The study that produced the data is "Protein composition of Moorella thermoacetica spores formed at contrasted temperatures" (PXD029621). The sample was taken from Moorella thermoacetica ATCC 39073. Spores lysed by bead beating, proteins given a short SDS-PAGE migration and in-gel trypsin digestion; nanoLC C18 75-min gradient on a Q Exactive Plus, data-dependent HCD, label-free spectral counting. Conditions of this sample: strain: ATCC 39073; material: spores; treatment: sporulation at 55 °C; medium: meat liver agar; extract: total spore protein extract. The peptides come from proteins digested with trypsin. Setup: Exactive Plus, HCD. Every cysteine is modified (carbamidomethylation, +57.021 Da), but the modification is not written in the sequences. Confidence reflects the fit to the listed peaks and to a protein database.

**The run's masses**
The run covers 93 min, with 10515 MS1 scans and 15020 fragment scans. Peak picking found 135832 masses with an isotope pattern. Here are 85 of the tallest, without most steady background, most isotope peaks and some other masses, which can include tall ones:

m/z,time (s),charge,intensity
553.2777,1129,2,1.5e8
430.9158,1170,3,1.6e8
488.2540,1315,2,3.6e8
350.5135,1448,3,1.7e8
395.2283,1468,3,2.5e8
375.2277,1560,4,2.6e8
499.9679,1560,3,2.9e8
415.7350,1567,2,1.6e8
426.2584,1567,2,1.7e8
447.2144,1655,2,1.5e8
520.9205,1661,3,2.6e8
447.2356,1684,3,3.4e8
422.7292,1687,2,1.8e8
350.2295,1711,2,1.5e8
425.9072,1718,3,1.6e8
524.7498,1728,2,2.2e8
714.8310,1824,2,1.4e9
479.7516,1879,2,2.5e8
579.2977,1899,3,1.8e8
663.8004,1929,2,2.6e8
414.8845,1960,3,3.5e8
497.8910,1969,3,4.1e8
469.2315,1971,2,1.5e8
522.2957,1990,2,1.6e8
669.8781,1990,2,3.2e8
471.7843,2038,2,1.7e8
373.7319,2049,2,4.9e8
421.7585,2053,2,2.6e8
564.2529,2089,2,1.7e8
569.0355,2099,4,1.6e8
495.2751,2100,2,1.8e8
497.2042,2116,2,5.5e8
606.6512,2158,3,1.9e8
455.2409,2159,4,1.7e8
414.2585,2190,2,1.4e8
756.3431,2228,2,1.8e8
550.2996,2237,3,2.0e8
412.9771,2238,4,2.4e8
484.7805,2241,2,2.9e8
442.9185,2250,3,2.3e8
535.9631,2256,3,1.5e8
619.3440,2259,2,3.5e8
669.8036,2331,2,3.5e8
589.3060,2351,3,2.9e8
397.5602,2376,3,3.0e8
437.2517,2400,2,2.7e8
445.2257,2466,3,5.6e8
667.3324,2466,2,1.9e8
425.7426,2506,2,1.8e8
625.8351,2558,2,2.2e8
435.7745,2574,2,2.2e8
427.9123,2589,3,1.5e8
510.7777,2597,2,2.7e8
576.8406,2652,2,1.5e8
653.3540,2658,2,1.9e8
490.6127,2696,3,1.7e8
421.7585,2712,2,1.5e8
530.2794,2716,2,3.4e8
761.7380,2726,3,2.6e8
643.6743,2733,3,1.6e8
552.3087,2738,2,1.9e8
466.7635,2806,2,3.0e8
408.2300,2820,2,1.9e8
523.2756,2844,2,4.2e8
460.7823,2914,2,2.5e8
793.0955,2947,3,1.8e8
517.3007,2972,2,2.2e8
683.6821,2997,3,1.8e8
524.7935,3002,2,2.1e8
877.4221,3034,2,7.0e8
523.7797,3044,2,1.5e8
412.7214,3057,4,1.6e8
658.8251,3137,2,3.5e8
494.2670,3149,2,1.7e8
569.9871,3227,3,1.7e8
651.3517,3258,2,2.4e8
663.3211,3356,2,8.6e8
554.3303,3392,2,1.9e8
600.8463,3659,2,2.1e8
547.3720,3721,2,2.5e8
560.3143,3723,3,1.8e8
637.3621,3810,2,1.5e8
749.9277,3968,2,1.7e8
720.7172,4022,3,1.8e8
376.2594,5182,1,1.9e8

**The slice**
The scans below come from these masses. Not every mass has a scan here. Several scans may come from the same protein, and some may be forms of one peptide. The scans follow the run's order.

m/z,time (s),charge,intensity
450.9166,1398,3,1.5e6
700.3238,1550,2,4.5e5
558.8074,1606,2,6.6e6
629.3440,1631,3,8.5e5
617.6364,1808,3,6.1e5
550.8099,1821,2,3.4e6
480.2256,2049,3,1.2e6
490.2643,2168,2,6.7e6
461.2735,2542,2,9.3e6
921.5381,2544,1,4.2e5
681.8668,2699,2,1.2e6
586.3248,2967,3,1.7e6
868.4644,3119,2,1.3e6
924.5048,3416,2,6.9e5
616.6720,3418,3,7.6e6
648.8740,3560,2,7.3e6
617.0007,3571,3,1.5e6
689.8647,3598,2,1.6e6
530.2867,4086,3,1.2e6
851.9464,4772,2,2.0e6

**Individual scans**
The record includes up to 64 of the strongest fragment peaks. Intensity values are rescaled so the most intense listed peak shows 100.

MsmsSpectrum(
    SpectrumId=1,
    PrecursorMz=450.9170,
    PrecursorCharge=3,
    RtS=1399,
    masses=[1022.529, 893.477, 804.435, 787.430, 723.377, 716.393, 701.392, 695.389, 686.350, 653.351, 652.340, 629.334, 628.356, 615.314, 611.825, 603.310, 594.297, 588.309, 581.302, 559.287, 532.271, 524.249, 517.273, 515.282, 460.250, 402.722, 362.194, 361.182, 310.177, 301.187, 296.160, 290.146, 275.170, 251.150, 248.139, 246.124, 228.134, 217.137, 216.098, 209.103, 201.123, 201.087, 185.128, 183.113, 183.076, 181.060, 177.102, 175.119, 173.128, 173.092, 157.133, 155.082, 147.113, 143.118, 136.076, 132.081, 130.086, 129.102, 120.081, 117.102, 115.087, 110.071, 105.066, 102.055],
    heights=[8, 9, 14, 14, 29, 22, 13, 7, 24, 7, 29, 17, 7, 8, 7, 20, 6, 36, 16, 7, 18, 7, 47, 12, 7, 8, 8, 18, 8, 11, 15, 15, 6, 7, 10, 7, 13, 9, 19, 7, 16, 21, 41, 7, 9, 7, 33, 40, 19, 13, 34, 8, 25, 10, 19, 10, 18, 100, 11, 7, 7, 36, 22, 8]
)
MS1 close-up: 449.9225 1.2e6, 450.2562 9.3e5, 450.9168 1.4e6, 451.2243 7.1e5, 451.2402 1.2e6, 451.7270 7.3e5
Candidate peptides:
1. KTVEGLAAYRDK, confident, 99%
Protein: Corrinoid methyltransferase, Methanosarcina species (Moth_2116, Q2RGN1)
Ion assignments: y1 = 147.113, y4 = 581.302, y5 = 652.340, y6 = 723.377, y6^2 = 362.194, y8 = 893.477, y9 = 1022.529, y11^2 = 611.825, b5 = 515.282, y1-18 = 129.102, y1-17 = 130.086, y11-17^2 = 603.310, imm(E) = 102.055, imm(Y) = 136.076

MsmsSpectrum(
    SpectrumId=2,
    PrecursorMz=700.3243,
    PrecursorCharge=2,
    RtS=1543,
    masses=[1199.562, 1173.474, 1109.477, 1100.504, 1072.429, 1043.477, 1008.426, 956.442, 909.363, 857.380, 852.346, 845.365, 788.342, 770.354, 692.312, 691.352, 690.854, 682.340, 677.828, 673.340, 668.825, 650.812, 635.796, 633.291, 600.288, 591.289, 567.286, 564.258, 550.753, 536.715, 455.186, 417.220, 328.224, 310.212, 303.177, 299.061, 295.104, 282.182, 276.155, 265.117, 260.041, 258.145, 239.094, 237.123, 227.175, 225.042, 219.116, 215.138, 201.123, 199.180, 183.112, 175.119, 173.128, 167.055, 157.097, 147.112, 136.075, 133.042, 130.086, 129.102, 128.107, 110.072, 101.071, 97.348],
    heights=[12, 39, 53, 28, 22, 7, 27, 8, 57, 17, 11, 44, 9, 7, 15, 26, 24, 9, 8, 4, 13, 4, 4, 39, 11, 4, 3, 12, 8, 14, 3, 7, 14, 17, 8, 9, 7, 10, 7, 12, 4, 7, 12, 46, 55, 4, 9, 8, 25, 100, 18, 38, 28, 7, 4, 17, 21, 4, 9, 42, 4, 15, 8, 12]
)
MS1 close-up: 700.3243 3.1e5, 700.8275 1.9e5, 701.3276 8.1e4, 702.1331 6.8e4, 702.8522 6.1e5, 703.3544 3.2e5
Candidate peptides:
1. IITYGCQM[+15.9949]NQR, confident, 99%
Protein: tRNA-2-methylthio-N(6)-dimethylallyladenosine synthase (miaB, Q2RJG3)
Ion assignments: y1 = 175.119, y2 = 303.177, y3 = 417.220, y4 = 564.258, y5 = 692.312, y6 = 852.346, y7 = 909.363, y7^2 = 455.186, y8 = 1072.429, y8^2 = 536.715, y9 = 1173.474, b2 = 227.175, b3 = 328.224, y6-64 = 788.342, y7-64 = 845.365, y8-64 = 1008.426, y9-64 = 1109.477, b3-18 = 310.212, a2 = 199.180, imm(Q) = 101.071, imm(C(cam)) = 133.042, imm(Y) = 136.075

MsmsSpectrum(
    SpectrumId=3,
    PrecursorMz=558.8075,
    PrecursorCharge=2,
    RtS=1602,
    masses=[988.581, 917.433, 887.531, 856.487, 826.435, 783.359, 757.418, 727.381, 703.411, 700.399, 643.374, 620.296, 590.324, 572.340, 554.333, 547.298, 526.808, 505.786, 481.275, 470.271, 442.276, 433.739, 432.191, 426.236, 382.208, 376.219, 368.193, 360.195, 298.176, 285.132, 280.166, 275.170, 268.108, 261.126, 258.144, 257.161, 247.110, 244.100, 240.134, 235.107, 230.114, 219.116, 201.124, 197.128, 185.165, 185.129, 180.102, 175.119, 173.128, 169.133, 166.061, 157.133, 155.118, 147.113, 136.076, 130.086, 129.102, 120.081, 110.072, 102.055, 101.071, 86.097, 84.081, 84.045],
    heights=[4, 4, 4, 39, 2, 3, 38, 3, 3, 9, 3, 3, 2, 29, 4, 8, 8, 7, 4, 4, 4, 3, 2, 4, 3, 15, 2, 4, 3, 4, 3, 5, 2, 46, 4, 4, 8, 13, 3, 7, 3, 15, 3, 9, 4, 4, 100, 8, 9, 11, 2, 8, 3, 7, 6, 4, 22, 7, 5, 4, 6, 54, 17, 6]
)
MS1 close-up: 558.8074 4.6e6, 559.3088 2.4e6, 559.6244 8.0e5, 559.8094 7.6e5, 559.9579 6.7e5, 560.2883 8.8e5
Candidate peptides:
1. IM[+15.9949]VGGAPVTQK, confident, 99%
Protein: Corrinoid methyltransferase, Methanosarcina species (Moth_2116, Q2RGN1)
Ion assignments: y1 = 147.113, y2 = 275.170, y3 = 376.219, y5 = 572.340, y6 = 643.374, y7 = 700.399, y8 = 757.418, y9 = 856.487, b2 = 261.126, b3 = 360.195, y1-18 = 129.102, y1-17 = 130.086, y2-18 = 257.161, y2-17 = 258.144, y5-18 = 554.333, b2-64 = 197.128, b6-64 = 481.275, precursor-64^2 = 526.808, VT-28 internal = 173.128, VT internal = 201.124, M[+15.9949]V-28 internal = 219.116, TQ internal = 230.114, M[+15.9949]V internal = 247.110, PVT-18 internal = 280.166, PVT internal = 298.176, PVTQ internal = 426.236, imm(Q-17) = 84.045, imm(K-17) = 84.081, imm(L/I) = 86.097, imm(Q) = 101.071

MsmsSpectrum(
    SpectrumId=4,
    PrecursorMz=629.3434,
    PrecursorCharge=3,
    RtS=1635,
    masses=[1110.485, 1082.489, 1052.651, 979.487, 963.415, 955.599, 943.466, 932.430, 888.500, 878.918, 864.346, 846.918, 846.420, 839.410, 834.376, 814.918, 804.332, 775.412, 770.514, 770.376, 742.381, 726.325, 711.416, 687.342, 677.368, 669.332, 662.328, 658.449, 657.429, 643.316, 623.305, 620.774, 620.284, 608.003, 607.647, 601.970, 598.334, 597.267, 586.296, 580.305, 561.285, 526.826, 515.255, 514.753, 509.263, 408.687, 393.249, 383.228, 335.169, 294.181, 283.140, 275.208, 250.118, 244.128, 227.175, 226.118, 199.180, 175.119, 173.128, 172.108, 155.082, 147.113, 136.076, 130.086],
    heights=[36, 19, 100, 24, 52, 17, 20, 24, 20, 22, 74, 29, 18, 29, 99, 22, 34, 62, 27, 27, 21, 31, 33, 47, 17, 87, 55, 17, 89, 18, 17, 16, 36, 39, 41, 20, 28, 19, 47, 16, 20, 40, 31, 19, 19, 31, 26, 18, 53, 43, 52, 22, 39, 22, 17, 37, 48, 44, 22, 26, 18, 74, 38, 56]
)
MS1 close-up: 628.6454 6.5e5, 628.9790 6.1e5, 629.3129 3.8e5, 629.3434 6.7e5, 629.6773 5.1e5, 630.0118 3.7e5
Candidate peptides:
1. RGTEAATM[+15.9949]PGQLPTAIKK, confident, 99%
Protein: tRNA-2-methylthio-N(6)-dimethylallyladenosine synthase (miaB, Q2RJG3)
Ion assignments: y1 = 147.113, y2 = 275.208, y6 = 657.429, y7 = 770.514, y9 = 955.599, y10 = 1052.651, y10^2 = 526.826, b5 = 515.255, b6 = 586.296, b7 = 687.342, b8 = 834.376, y1-17 = 130.086, b7-18 = 669.332, b7-18^2 = 335.169, b8-64 = 770.376, b8-18^2 = 408.687, PGQ internal = 283.140, LPTA internal = 383.228
Probable co-eluting peptide: KDETSQDKIITM[+15.9949]M[+15.9949]VGR, charge 3, m/z 628.65; its peaks: y1 = 175.119, b2 = 244.128, y6 = 726.325, b7 = 804.332, y7 = 839.410, b8 = 932.430

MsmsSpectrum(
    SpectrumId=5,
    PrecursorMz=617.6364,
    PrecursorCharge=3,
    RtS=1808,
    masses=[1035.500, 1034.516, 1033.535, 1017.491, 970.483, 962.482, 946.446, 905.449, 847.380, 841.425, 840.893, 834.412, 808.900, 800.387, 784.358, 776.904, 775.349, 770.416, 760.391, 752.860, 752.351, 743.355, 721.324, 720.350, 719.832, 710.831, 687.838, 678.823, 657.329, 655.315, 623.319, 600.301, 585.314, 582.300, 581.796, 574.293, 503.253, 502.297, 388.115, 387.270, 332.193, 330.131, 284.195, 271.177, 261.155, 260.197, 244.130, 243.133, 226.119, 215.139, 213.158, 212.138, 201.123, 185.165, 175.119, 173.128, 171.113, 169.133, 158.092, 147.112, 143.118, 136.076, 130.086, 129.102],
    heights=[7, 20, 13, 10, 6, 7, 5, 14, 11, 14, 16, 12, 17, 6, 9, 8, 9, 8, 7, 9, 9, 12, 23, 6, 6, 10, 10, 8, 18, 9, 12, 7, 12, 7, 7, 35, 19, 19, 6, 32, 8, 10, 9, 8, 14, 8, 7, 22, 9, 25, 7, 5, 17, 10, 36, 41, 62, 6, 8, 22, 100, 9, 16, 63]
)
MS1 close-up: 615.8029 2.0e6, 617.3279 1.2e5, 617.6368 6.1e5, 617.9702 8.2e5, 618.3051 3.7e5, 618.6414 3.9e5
Candidate peptides:
1. AVLEEM[+15.9949]KEALM[+15.9949]AGNANK, confident, 99%
Protein: Corrinoid methyltransferase, Methanosarcina species (Moth_2116, Q2RGN1)
Ion assignments: y1 = 147.112, y2 = 261.155, y3 = 332.193, y5 = 503.253, y6 = 574.293, y7 = 721.324, y8 = 834.412, y9 = 905.449, y11^2 = 581.796, y12^2 = 655.315, y13^2 = 719.832, y14^2 = 784.358, y15^2 = 840.893, b2 = 171.113, b3 = 284.195, b8 = 946.446, b9 = 1017.491, y1-18 = 129.102, y1-17 = 130.086, y2-17 = 244.130, y7-64 = 657.329, y8-64 = 770.416, y12-64^2 = 623.319, y13-64^2 = 687.838, y13-18^2 = 710.831, y14-18^2 = 775.349, y15-64^2 = 808.900, b7-17 = 800.387, a2 = 143.118, VL-28 internal = 185.165, VL internal = 213.158, LE-28 internal = 215.139, LE internal = 243.133, y11^2 M+1 = 582.300

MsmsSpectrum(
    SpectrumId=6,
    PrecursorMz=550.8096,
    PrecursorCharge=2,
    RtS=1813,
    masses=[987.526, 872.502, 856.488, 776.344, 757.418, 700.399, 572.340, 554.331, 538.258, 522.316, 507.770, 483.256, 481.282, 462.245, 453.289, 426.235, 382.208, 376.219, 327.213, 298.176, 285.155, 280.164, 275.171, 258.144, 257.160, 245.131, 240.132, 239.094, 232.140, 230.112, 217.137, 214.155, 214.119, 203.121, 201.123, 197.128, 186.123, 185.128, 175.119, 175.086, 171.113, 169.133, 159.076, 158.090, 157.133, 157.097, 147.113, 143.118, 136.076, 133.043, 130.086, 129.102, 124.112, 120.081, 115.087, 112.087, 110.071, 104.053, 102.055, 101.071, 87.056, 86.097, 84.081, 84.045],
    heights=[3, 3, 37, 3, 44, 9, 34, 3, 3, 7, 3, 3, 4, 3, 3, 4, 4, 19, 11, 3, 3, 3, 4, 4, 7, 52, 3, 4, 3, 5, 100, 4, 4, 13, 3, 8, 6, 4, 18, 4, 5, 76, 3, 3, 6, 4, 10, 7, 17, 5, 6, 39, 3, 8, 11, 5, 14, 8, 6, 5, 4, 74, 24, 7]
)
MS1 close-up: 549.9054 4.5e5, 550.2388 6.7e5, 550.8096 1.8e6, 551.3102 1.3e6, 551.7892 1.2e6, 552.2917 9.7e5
Relative to scan 3, the neutral mass is about 16.00 Da lighter. Recurring here: scan 3's y1, y2, y3, y5, y7, y8 and y9. Shifted by that mass: that scan's b2 to 245.131.
Candidate peptides:
1. IMVGGAPVTQK, confident, 99%
Protein: Corrinoid methyltransferase, Methanosarcina species (Moth_2116, Q2RGN1)
Ion assignments: y1 = 147.113, y2 = 275.171, y3 = 376.219, y5 = 572.340, y7 = 700.399, y8 = 757.418, y9 = 856.488, y10 = 987.526, b2 = 245.131, y1-18 = 129.102, y1-17 = 130.086, y2-18 = 257.160, y2-17 = 258.144, y5-18 = 554.331, a2 = 217.137, VG internal = 157.097, PV-28 internal = 169.133, PV internal = 197.128, VT internal = 201.123, VGG internal = 214.119, TQ internal = 230.112, PVT-18 internal = 280.164, VGGA internal = 285.155, PVT internal = 298.176, PVTQ internal = 426.235, imm(Q-17) = 84.045, imm(K-17) = 84.081, imm(L/I) = 86.097, imm(Q) = 101.071, imm(M) = 104.053

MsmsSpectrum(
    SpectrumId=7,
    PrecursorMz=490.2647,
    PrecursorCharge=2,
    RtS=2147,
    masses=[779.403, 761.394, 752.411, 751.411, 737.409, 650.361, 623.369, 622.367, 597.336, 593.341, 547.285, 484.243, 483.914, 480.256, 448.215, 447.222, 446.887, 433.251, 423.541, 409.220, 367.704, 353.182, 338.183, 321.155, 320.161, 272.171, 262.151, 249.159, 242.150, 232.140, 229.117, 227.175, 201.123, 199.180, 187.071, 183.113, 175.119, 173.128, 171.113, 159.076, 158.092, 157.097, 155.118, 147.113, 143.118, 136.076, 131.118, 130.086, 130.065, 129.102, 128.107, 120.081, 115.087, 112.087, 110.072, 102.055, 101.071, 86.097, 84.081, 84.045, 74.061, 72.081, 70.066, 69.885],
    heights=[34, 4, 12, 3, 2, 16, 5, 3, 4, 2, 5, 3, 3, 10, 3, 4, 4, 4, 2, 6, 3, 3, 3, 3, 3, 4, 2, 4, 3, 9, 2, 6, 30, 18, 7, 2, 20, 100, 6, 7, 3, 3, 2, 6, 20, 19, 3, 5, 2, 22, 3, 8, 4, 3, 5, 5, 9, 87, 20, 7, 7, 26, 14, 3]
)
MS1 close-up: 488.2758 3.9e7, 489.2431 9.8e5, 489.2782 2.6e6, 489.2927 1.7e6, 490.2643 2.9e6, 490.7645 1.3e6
Candidate peptides:
1. TVEGLAAYR, confident, 99%
Protein: Corrinoid methyltransferase, Methanosarcina species (Moth_2116, Q2RGN1)
Ion assignments: y1 = 175.119, y2 = 338.183, y3 = 409.220, y4 = 480.256, y5 = 593.341, y6 = 650.361, y7 = 779.403, b2 = 201.123, y1-17 = 158.092, y2-17 = 321.155, y7-18 = 761.394, b2-18 = 183.113, a1 = 74.061, a2 = 173.128, GL-28 internal = 143.118, EG-28 internal = 159.076, GL internal = 171.113, EG internal = 187.071, VE internal = 229.117, GLA internal = 242.150, imm(V) = 72.081, imm(E-18) = 84.045, imm(L/I) = 86.097, imm(E) = 102.055, imm(R-17) = 112.087, imm(Y) = 136.076

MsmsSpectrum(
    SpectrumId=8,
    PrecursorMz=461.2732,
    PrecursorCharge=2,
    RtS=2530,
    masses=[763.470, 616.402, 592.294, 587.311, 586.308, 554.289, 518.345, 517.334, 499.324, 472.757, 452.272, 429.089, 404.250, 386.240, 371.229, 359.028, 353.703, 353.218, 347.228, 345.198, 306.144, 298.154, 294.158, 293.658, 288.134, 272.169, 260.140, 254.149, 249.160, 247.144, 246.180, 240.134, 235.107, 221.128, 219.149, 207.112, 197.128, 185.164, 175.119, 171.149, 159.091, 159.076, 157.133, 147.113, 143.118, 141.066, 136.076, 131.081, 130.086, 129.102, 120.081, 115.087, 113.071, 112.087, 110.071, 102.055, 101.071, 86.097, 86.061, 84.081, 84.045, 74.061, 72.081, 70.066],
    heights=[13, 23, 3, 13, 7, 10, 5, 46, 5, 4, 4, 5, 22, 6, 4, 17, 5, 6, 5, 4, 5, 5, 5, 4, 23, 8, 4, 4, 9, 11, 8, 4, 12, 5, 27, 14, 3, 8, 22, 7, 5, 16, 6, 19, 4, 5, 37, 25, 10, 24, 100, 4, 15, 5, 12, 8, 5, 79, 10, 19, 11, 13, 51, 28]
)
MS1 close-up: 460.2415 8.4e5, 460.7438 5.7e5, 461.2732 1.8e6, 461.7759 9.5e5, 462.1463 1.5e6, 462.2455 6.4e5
Candidate peptides:
1. GTFVIGTVK, confident, 99%
Protein: Corrinoid methyltransferase, Methanosarcina species (Moth_2116, Q2RGN1)
Ion assignments: y1 = 147.113, y2 = 246.180, y3 = 347.228, y4 = 404.250, y5 = 517.334, y6 = 616.402, y7 = 763.470, b2 = 159.076, b3 = 306.144, y1-18 = 129.102, y1-17 = 130.086, y4-18 = 386.240, y5-18 = 499.324, b2-18 = 141.066, b3-18 = 288.134, a2 = 131.081, precursor-18^2 = 452.272, FV-28 internal = 219.149, FV internal = 247.144, VIGT internal = 371.229, imm(V) = 72.081, imm(T) = 74.061, imm(K-17) = 84.081, imm(L/I) = 86.097, imm(F) = 120.081

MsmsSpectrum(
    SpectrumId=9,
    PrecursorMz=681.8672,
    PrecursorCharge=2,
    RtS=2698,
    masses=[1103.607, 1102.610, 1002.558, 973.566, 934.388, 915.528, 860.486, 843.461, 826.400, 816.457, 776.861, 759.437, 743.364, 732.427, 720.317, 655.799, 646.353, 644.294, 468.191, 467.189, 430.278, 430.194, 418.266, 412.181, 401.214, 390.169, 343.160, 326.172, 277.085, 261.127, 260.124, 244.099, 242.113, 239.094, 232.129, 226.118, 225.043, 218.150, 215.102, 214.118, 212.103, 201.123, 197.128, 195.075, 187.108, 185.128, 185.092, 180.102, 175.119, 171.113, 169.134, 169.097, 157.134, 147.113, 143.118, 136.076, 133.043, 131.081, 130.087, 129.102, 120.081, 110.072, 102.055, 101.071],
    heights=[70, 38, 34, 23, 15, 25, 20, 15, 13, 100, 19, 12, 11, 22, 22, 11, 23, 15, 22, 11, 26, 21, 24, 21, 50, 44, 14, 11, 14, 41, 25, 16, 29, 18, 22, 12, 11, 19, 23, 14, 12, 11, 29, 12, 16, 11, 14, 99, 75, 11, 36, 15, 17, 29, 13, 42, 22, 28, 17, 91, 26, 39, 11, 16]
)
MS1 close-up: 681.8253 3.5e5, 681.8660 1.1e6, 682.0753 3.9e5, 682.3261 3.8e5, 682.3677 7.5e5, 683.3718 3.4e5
Candidate peptides:
1. LM[+15.9949]ELQNSISLAK, confident, 99%
Protein: tRNA-2-methylthio-N(6)-dimethylallyladenosine synthase (miaB, Q2RJG3)
Ion assignments: y1 = 147.113, y2 = 218.150, y4 = 418.266, y7 = 732.427, y8 = 860.486, y9 = 973.566, y10 = 1102.610, b2 = 261.127, b3 = 390.169, y1-18 = 129.102, y1-17 = 130.087, y2-17 = 201.123, y8-17 = 843.461, b2-64 = 197.128, b3-64 = 326.172, imm(Q) = 101.071, imm(E) = 102.055

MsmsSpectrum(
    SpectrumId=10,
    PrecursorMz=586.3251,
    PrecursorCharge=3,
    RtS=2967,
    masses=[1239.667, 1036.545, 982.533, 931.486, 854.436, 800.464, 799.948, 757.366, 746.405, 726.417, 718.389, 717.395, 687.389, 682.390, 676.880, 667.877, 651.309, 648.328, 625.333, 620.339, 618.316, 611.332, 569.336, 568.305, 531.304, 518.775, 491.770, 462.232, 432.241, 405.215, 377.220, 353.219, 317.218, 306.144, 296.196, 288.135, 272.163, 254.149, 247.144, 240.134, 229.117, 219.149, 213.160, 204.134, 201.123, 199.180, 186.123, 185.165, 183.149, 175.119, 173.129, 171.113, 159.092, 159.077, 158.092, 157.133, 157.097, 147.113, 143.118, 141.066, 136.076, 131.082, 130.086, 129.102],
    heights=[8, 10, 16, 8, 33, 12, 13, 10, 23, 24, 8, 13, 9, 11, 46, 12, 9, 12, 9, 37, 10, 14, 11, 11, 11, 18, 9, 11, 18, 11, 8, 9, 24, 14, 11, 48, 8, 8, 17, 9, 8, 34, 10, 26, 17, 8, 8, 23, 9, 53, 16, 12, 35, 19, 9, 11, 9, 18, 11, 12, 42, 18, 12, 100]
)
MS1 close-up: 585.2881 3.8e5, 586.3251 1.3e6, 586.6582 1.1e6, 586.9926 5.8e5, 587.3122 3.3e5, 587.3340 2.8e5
Against scan 8, the neutral mass is about 835.42 Da heavier. Recurring here: scan 8's b2, b3 and y1. Shifted by that mass: that scan's y4 to 1239.667 (y12 here).
Candidate peptides:
1. GTFVIGTVKGDLHDIGK, confident, 99%
Protein: Corrinoid methyltransferase, Methanosarcina species (Moth_2116, Q2RGN1)
Ion assignments: y1 = 147.113, y2 = 204.134, y3 = 317.218, y4 = 432.241, y6 = 682.390, y8 = 854.436, y9 = 982.533, y9^2 = 491.770, y12 = 1239.667, y12^2 = 620.339, y13^2 = 676.880, y14^2 = 726.417, y15^2 = 799.948, b2 = 159.077, b3 = 306.144, b4 = 405.215, y1-18 = 129.102, y1-17 = 130.086, y2-18 = 186.123, y12-18^2 = 611.332, y13-18^2 = 667.877, b2-18 = 141.066, b3-18 = 288.135, a2 = 131.082, a4 = 377.220, IG-28 internal = 143.118, IG internal = 171.113, TV-28 internal = 173.129, VI-28 internal = 185.165, TV internal = 201.123, VI internal = 213.160, FV-28 internal = 219.149, DL internal = 229.117, FV internal = 247.144, IGT-18 internal = 254.149, IGT internal = 272.163

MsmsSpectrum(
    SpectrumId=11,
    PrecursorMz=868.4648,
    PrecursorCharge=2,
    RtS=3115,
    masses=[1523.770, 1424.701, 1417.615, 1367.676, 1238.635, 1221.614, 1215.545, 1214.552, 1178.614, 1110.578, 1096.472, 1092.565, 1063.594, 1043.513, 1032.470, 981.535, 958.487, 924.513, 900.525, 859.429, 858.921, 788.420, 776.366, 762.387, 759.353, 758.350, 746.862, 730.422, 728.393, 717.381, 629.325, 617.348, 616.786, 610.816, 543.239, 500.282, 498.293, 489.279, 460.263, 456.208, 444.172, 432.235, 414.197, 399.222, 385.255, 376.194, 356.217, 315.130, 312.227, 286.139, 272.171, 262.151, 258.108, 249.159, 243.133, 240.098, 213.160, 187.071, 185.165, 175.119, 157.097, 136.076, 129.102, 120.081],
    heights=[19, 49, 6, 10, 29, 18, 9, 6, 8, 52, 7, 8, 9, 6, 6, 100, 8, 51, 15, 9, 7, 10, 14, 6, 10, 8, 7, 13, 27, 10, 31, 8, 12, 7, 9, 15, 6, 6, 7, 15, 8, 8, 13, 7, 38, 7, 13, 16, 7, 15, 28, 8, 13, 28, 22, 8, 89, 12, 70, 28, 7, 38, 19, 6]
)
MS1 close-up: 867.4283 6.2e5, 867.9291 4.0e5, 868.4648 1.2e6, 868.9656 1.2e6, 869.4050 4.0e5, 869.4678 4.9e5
Candidate peptides:
1. IVVGEQEGPVVEDLPR, confident, 99%
Protein: tRNA-2-methylthio-N(6)-dimethylallyladenosine synthase (miaB, Q2RJG3)
Ion assignments: y1 = 175.119, y2 = 272.171, y3 = 385.255, y4 = 500.282, y5 = 629.325, y6 = 728.393, y8 = 924.513, y9 = 981.535, y10 = 1110.578, y11 = 1238.635, y12 = 1367.676, y13 = 1424.701, y14 = 1523.770, y14^2 = 762.387, b2 = 213.160, b3 = 312.227, b5 = 498.293, y10-18 = 1092.565, y11-17 = 1221.614, y11-18^2 = 610.816, a2 = 185.165, VG-28 internal = 129.102, VG internal = 157.097, GE internal = 187.071, EQ-18 internal = 240.098, EQ internal = 258.108, VGE internal = 286.139, GEQ internal = 315.130, VGEQ internal = 414.197, GEQE internal = 444.172

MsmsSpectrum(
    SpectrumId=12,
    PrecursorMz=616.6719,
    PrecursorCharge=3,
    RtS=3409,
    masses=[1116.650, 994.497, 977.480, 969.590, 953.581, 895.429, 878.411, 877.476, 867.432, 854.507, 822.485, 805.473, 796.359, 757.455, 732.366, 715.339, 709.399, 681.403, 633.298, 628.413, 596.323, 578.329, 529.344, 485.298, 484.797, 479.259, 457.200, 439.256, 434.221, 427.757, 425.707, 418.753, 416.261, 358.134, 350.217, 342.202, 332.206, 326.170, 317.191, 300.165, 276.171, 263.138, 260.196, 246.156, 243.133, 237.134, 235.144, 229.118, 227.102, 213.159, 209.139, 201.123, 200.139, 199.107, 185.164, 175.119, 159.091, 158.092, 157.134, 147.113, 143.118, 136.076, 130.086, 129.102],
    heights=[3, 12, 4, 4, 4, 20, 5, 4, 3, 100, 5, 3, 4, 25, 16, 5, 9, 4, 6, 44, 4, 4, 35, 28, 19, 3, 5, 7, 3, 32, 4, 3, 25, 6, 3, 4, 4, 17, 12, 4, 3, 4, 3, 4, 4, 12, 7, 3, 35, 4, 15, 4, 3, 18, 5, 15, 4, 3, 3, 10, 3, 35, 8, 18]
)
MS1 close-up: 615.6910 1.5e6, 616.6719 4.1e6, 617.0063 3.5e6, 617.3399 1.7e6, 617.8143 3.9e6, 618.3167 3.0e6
Candidate peptides:
1. FKNNEVYVPEVLVAAR, confident, 99%
Protein: Corrinoid methyltransferase, Methanosarcina species (Moth_2116, Q2RGN1)
Ion assignments: y1 = 175.119, y2 = 246.156, y3 = 317.191, y4 = 416.261, y5 = 529.344, y6 = 628.413, y7 = 757.455, y8 = 854.507, y8^2 = 427.757, y9 = 953.581, b2 = 276.171, b5 = 633.298, b6 = 732.366, b7 = 895.429, b8 = 994.497, y1-17 = 158.092, y3-17 = 300.165, y8-18^2 = 418.753, b6-17 = 715.339, b8-17 = 977.480, a7 = 867.432, VL-28 internal = 185.164, PE-28 internal = 199.107, EV-28 internal = 201.123, VL internal = 213.159, PE internal = 227.102, EV internal = 229.118, VY-28 internal = 235.144, VY internal = 263.138, VPE internal = 326.170, EVL internal = 342.202, NNE internal = 358.134, PEVL internal = 439.256, NNEV internal = 457.200, imm(Y) = 136.076
Probable co-eluting peptide: HVIEVLADPRVENLIK, charge 3, m/z 615.69; its peaks: y1 = 147.113, b2 = 237.134, y2 = 260.196, b3 = 350.217, b4 = 479.259, b5 = 578.329, b8 = 877.476

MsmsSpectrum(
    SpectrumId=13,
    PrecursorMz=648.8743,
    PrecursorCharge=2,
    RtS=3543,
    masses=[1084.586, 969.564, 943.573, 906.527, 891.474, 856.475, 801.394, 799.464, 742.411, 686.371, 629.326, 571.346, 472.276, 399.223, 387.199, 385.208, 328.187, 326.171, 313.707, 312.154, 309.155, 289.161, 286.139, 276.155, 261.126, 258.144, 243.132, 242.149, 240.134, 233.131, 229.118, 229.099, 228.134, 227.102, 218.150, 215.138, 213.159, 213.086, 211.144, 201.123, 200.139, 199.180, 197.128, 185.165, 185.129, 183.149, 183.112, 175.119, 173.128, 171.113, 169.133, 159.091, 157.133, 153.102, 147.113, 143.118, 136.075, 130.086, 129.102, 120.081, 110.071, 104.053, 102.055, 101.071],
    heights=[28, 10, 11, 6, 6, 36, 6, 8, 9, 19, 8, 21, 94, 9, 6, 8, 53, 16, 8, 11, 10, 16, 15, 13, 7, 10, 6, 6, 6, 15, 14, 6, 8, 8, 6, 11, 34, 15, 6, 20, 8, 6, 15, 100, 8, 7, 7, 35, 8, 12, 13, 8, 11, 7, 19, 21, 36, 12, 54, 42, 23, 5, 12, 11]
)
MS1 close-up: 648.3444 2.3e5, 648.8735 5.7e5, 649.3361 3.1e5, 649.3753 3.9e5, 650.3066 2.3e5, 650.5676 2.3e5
Candidate peptides:
1. VIDLGIDVPVEK, confident, 99%
Protein: Corrinoid methyltransferase, Methanosarcina species (Moth_2116, Q2RGN1)
Ion assignments: y1 = 147.113, y2 = 276.155, y4 = 472.276, y5 = 571.346, y6 = 686.371, y8 = 856.475, y9 = 969.564, y10 = 1084.586, b2 = 213.159, b3 = 328.187, y1-18 = 129.102, y1-17 = 130.086, y2-18 = 258.144, a2 = 185.165, LG-28 internal = 143.118, VP-28 internal = 169.133, LG internal = 171.113, VP internal = 197.128, ID-28 internal = 201.123, ID internal = 229.118, DLG internal = 286.139, DVP internal = 312.154, PVE internal = 326.171, GIDV internal = 385.208, IDLG internal = 399.223, imm(E) = 102.055

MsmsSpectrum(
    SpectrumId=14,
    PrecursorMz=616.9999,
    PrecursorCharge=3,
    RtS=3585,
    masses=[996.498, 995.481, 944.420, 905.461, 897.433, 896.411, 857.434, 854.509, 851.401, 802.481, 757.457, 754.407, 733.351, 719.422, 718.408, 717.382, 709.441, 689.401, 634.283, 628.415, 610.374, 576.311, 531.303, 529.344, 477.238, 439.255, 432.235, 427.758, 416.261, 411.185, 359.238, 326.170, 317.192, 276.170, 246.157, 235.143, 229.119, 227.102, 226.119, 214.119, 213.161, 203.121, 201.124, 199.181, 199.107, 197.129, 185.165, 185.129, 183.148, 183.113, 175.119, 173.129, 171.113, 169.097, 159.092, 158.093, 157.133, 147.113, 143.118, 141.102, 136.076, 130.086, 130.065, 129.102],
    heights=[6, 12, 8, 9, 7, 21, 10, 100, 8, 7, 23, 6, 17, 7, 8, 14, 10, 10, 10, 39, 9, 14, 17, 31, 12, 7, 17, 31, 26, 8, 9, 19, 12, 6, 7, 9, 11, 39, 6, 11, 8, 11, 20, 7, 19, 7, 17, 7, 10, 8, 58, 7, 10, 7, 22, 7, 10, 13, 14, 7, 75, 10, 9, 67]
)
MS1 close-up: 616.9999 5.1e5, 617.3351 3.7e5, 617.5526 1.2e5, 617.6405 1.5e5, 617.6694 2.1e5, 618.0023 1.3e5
Against scan 12, the neutral mass is about 0.98 Da heavier. Shared peaks include scan 12's y2, y3, y4, y5, y6, y7, y8 and y8^2. Shifted by that mass: scan 12's b5 to 634.283, b6 to 733.351, b7 to 896.411, b8 to 995.481.
Candidate peptides:
1. FKNN[+0.9840]EVYVPEVLVAAR, possible, 50%
2. FKN[+0.9840]NEVYVPEVLVAAR, possible, 45%
Protein: Corrinoid methyltransferase, Methanosarcina species (Moth_2116, Q2RGN1)
Ion assignments for the leading candidate: y1 = 175.119, y2 = 246.157, y3 = 317.192, y4 = 416.261, y5 = 529.344, y6 = 628.415, y7 = 757.457, y8 = 854.509, y8^2 = 427.758, b2 = 276.170, b5 = 634.283, b6 = 733.351, b7 = 896.411, b8 = 995.481, y1-17 = 158.093, VA-28 internal = 143.118, VA internal = 171.113, VL-28 internal = 185.165, VP internal = 197.129, PE-28 internal = 199.107, EV-28 internal = 201.124, VL internal = 213.161, PE internal = 227.102, EV internal = 229.119, VPE internal = 326.170, PEVL internal = 439.255, imm(Y) = 136.076

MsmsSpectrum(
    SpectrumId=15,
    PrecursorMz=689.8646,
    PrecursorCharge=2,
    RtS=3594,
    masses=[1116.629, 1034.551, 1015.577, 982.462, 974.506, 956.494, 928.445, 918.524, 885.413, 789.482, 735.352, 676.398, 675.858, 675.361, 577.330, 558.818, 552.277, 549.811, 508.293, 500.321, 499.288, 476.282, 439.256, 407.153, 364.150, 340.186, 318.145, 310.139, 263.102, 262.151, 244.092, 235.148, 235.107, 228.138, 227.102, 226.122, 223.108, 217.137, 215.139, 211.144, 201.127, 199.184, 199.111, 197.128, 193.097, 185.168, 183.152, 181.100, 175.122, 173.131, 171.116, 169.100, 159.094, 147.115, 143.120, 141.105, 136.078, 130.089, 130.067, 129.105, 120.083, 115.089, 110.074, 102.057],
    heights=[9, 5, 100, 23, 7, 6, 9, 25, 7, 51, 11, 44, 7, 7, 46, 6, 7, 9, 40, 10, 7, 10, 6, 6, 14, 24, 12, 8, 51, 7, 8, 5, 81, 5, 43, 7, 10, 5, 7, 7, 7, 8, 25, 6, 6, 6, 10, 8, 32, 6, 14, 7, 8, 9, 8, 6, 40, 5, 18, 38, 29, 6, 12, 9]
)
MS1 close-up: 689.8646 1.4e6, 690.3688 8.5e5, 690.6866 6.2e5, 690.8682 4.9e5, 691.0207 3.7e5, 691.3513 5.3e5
Candidate peptides:
1. DFTPELVTTISR, confident, 99%
Protein: tRNA-2-methylthio-N(6)-dimethylallyladenosine synthase (miaB, Q2RJG3)
Ion assignments: y2 = 262.151, y4 = 476.282, y5 = 577.330, y6 = 676.398, y7 = 789.482, y8 = 918.524, y9 = 1015.577, y9^2 = 508.293, y10 = 1116.629, y10^2 = 558.818, b2 = 263.102, b3 = 364.150, y9-18^2 = 499.288, y10-18^2 = 549.811, a2 = 235.107, TI-18 internal = 197.128, TI internal = 215.139, PE internal = 227.102, PEL internal = 340.186, PELV internal = 439.256, imm(F) = 120.083

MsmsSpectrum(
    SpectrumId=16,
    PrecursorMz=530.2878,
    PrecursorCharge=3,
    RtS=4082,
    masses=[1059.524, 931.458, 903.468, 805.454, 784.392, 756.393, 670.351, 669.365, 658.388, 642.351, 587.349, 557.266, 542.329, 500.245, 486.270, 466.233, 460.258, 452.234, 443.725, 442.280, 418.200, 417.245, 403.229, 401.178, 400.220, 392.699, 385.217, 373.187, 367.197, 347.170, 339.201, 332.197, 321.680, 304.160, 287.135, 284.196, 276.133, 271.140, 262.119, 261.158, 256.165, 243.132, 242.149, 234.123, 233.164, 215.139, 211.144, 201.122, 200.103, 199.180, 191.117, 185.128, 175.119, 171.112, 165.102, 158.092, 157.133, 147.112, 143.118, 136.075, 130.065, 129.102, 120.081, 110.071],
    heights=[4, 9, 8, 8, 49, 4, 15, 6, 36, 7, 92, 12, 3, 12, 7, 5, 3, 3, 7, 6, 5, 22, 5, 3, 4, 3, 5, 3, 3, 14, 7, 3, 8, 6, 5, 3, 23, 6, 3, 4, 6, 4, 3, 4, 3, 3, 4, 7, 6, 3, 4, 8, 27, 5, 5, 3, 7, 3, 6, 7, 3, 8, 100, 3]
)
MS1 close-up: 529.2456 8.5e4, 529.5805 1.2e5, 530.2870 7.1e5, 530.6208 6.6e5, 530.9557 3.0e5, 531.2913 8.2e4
Candidate peptides:
1. DLRDGINFAGLLER, confident, 99%
Protein: tRNA-2-methylthio-N(6)-dimethylallyladenosine synthase (miaB, Q2RJG3)
Ion assignments: y1 = 175.119, y2 = 304.160, y3 = 417.245, y5 = 587.349, y6 = 658.388, y7 = 805.454, y7^2 = 403.229, b3 = 385.217, b4 = 500.245, b5 = 557.266, b6 = 670.351, b7 = 784.392, b7^2 = 392.699, b8 = 931.458, b8^2 = 466.233, b10 = 1059.524, y1-17 = 158.092, y2-17 = 287.135, y3-17 = 400.220, a2 = 201.122, a6 = 642.351, a7 = 756.393, a8 = 903.468, GI-28 internal = 143.118, GI internal = 171.112, LE-28 internal = 215.139, NF-28 internal = 234.123, AGL internal = 242.149, LE internal = 243.132, NF internal = 262.119, FAG internal = 276.133, GLL internal = 284.196, imm(F) = 120.081

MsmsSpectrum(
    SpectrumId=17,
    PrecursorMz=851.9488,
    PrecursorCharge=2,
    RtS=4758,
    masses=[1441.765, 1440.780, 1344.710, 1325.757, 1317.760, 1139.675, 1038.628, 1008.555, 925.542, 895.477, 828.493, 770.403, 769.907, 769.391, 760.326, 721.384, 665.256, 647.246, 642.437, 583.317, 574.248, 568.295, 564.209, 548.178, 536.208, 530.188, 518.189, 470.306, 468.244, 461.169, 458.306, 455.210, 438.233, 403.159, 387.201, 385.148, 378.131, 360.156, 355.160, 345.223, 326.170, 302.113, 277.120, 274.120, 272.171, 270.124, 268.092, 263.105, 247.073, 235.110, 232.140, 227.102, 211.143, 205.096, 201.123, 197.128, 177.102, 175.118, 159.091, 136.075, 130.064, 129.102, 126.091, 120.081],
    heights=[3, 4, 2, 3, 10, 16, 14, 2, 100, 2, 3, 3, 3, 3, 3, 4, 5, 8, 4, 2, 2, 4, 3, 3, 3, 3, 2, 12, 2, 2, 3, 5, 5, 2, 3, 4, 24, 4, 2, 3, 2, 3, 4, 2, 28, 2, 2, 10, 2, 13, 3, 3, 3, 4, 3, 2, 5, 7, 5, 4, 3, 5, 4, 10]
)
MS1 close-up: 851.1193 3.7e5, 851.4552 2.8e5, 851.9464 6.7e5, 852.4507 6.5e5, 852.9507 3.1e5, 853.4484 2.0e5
Candidate peptides: no peptide assigned

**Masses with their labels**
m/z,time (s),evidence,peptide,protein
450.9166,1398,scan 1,KTVEGLAAYRDK,"Corrinoid methyltransferase, Methanosarcina species (Q2RGN1)"
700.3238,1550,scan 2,IITYGCQM[+15.9949]NQR,miaB
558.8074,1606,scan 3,IM[+15.9949]VGGAPVTQK,"Corrinoid methyltransferase, Methanosarcina species (Q2RGN1)"
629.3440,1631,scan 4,RGTEAATM[+15.9949]PGQLPTAIKK,miaB
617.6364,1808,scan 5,AVLEEM[+15.9949]KEALM[+15.9949]AGNANK,"Corrinoid methyltransferase, Methanosarcina species (Q2RGN1)"
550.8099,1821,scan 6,IMVGGAPVTQK,"Corrinoid methyltransferase, Methanosarcina species (Q2RGN1)"
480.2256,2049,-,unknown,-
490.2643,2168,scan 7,TVEGLAAYR,"Corrinoid methyltransferase, Methanosarcina species (Q2RGN1)"
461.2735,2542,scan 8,GTFVIGTVK,"Corrinoid methyltransferase, Methanosarcina species (Q2RGN1)"
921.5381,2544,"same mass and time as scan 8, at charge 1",GTFVIGTVK,"Corrinoid methyltransferase, Methanosarcina species (Q2RGN1)"
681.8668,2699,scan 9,LM[+15.9949]ELQNSISLAK,miaB
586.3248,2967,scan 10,GTFVIGTVKGDLHDIGK,"Corrinoid methyltransferase, Methanosarcina species (Q2RGN1)"
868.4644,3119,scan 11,IVVGEQEGPVVEDLPR,miaB
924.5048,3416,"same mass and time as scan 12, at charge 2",FKNNEVYVPEVLVAAR,"Corrinoid methyltransferase, Methanosarcina species (Q2RGN1)"
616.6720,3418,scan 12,FKNNEVYVPEVLVAAR,"Corrinoid methyltransferase, Methanosarcina species (Q2RGN1)"
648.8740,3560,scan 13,VIDLGIDVPVEK,"Corrinoid methyltransferase, Methanosarcina species (Q2RGN1)"
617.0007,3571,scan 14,FKNN[+0.9840]EVYVPEVLVAAR (site uncertain),"Corrinoid methyltransferase, Methanosarcina species (Q2RGN1)"
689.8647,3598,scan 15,DFTPELVTTISR,miaB
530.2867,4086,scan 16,DLRDGINFAGLLER,miaB
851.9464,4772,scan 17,unknown,-

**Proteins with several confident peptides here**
- Scans 1, 3, 5, 6, 7, 8, 10, 12, 13 and 14: 8 peptides of Corrinoid methyltransferase, Methanosarcina species (Moth_2116, Q2RGN1). These scans cover residues 2-18, 52-67, 89-105, 119-130, 158-169 and 172-182 of its 209 residues.
- Scans 2, 4, 9, 11, 15 and 16: 6 peptides of tRNA-2-methylthio-N(6)-dimethylallyladenosine synthase (miaB, Q2RJG3). These scans cover residues 10-20, 130-145, 213-226, 245-256, 344-361 and 367-378 of its 444 residues.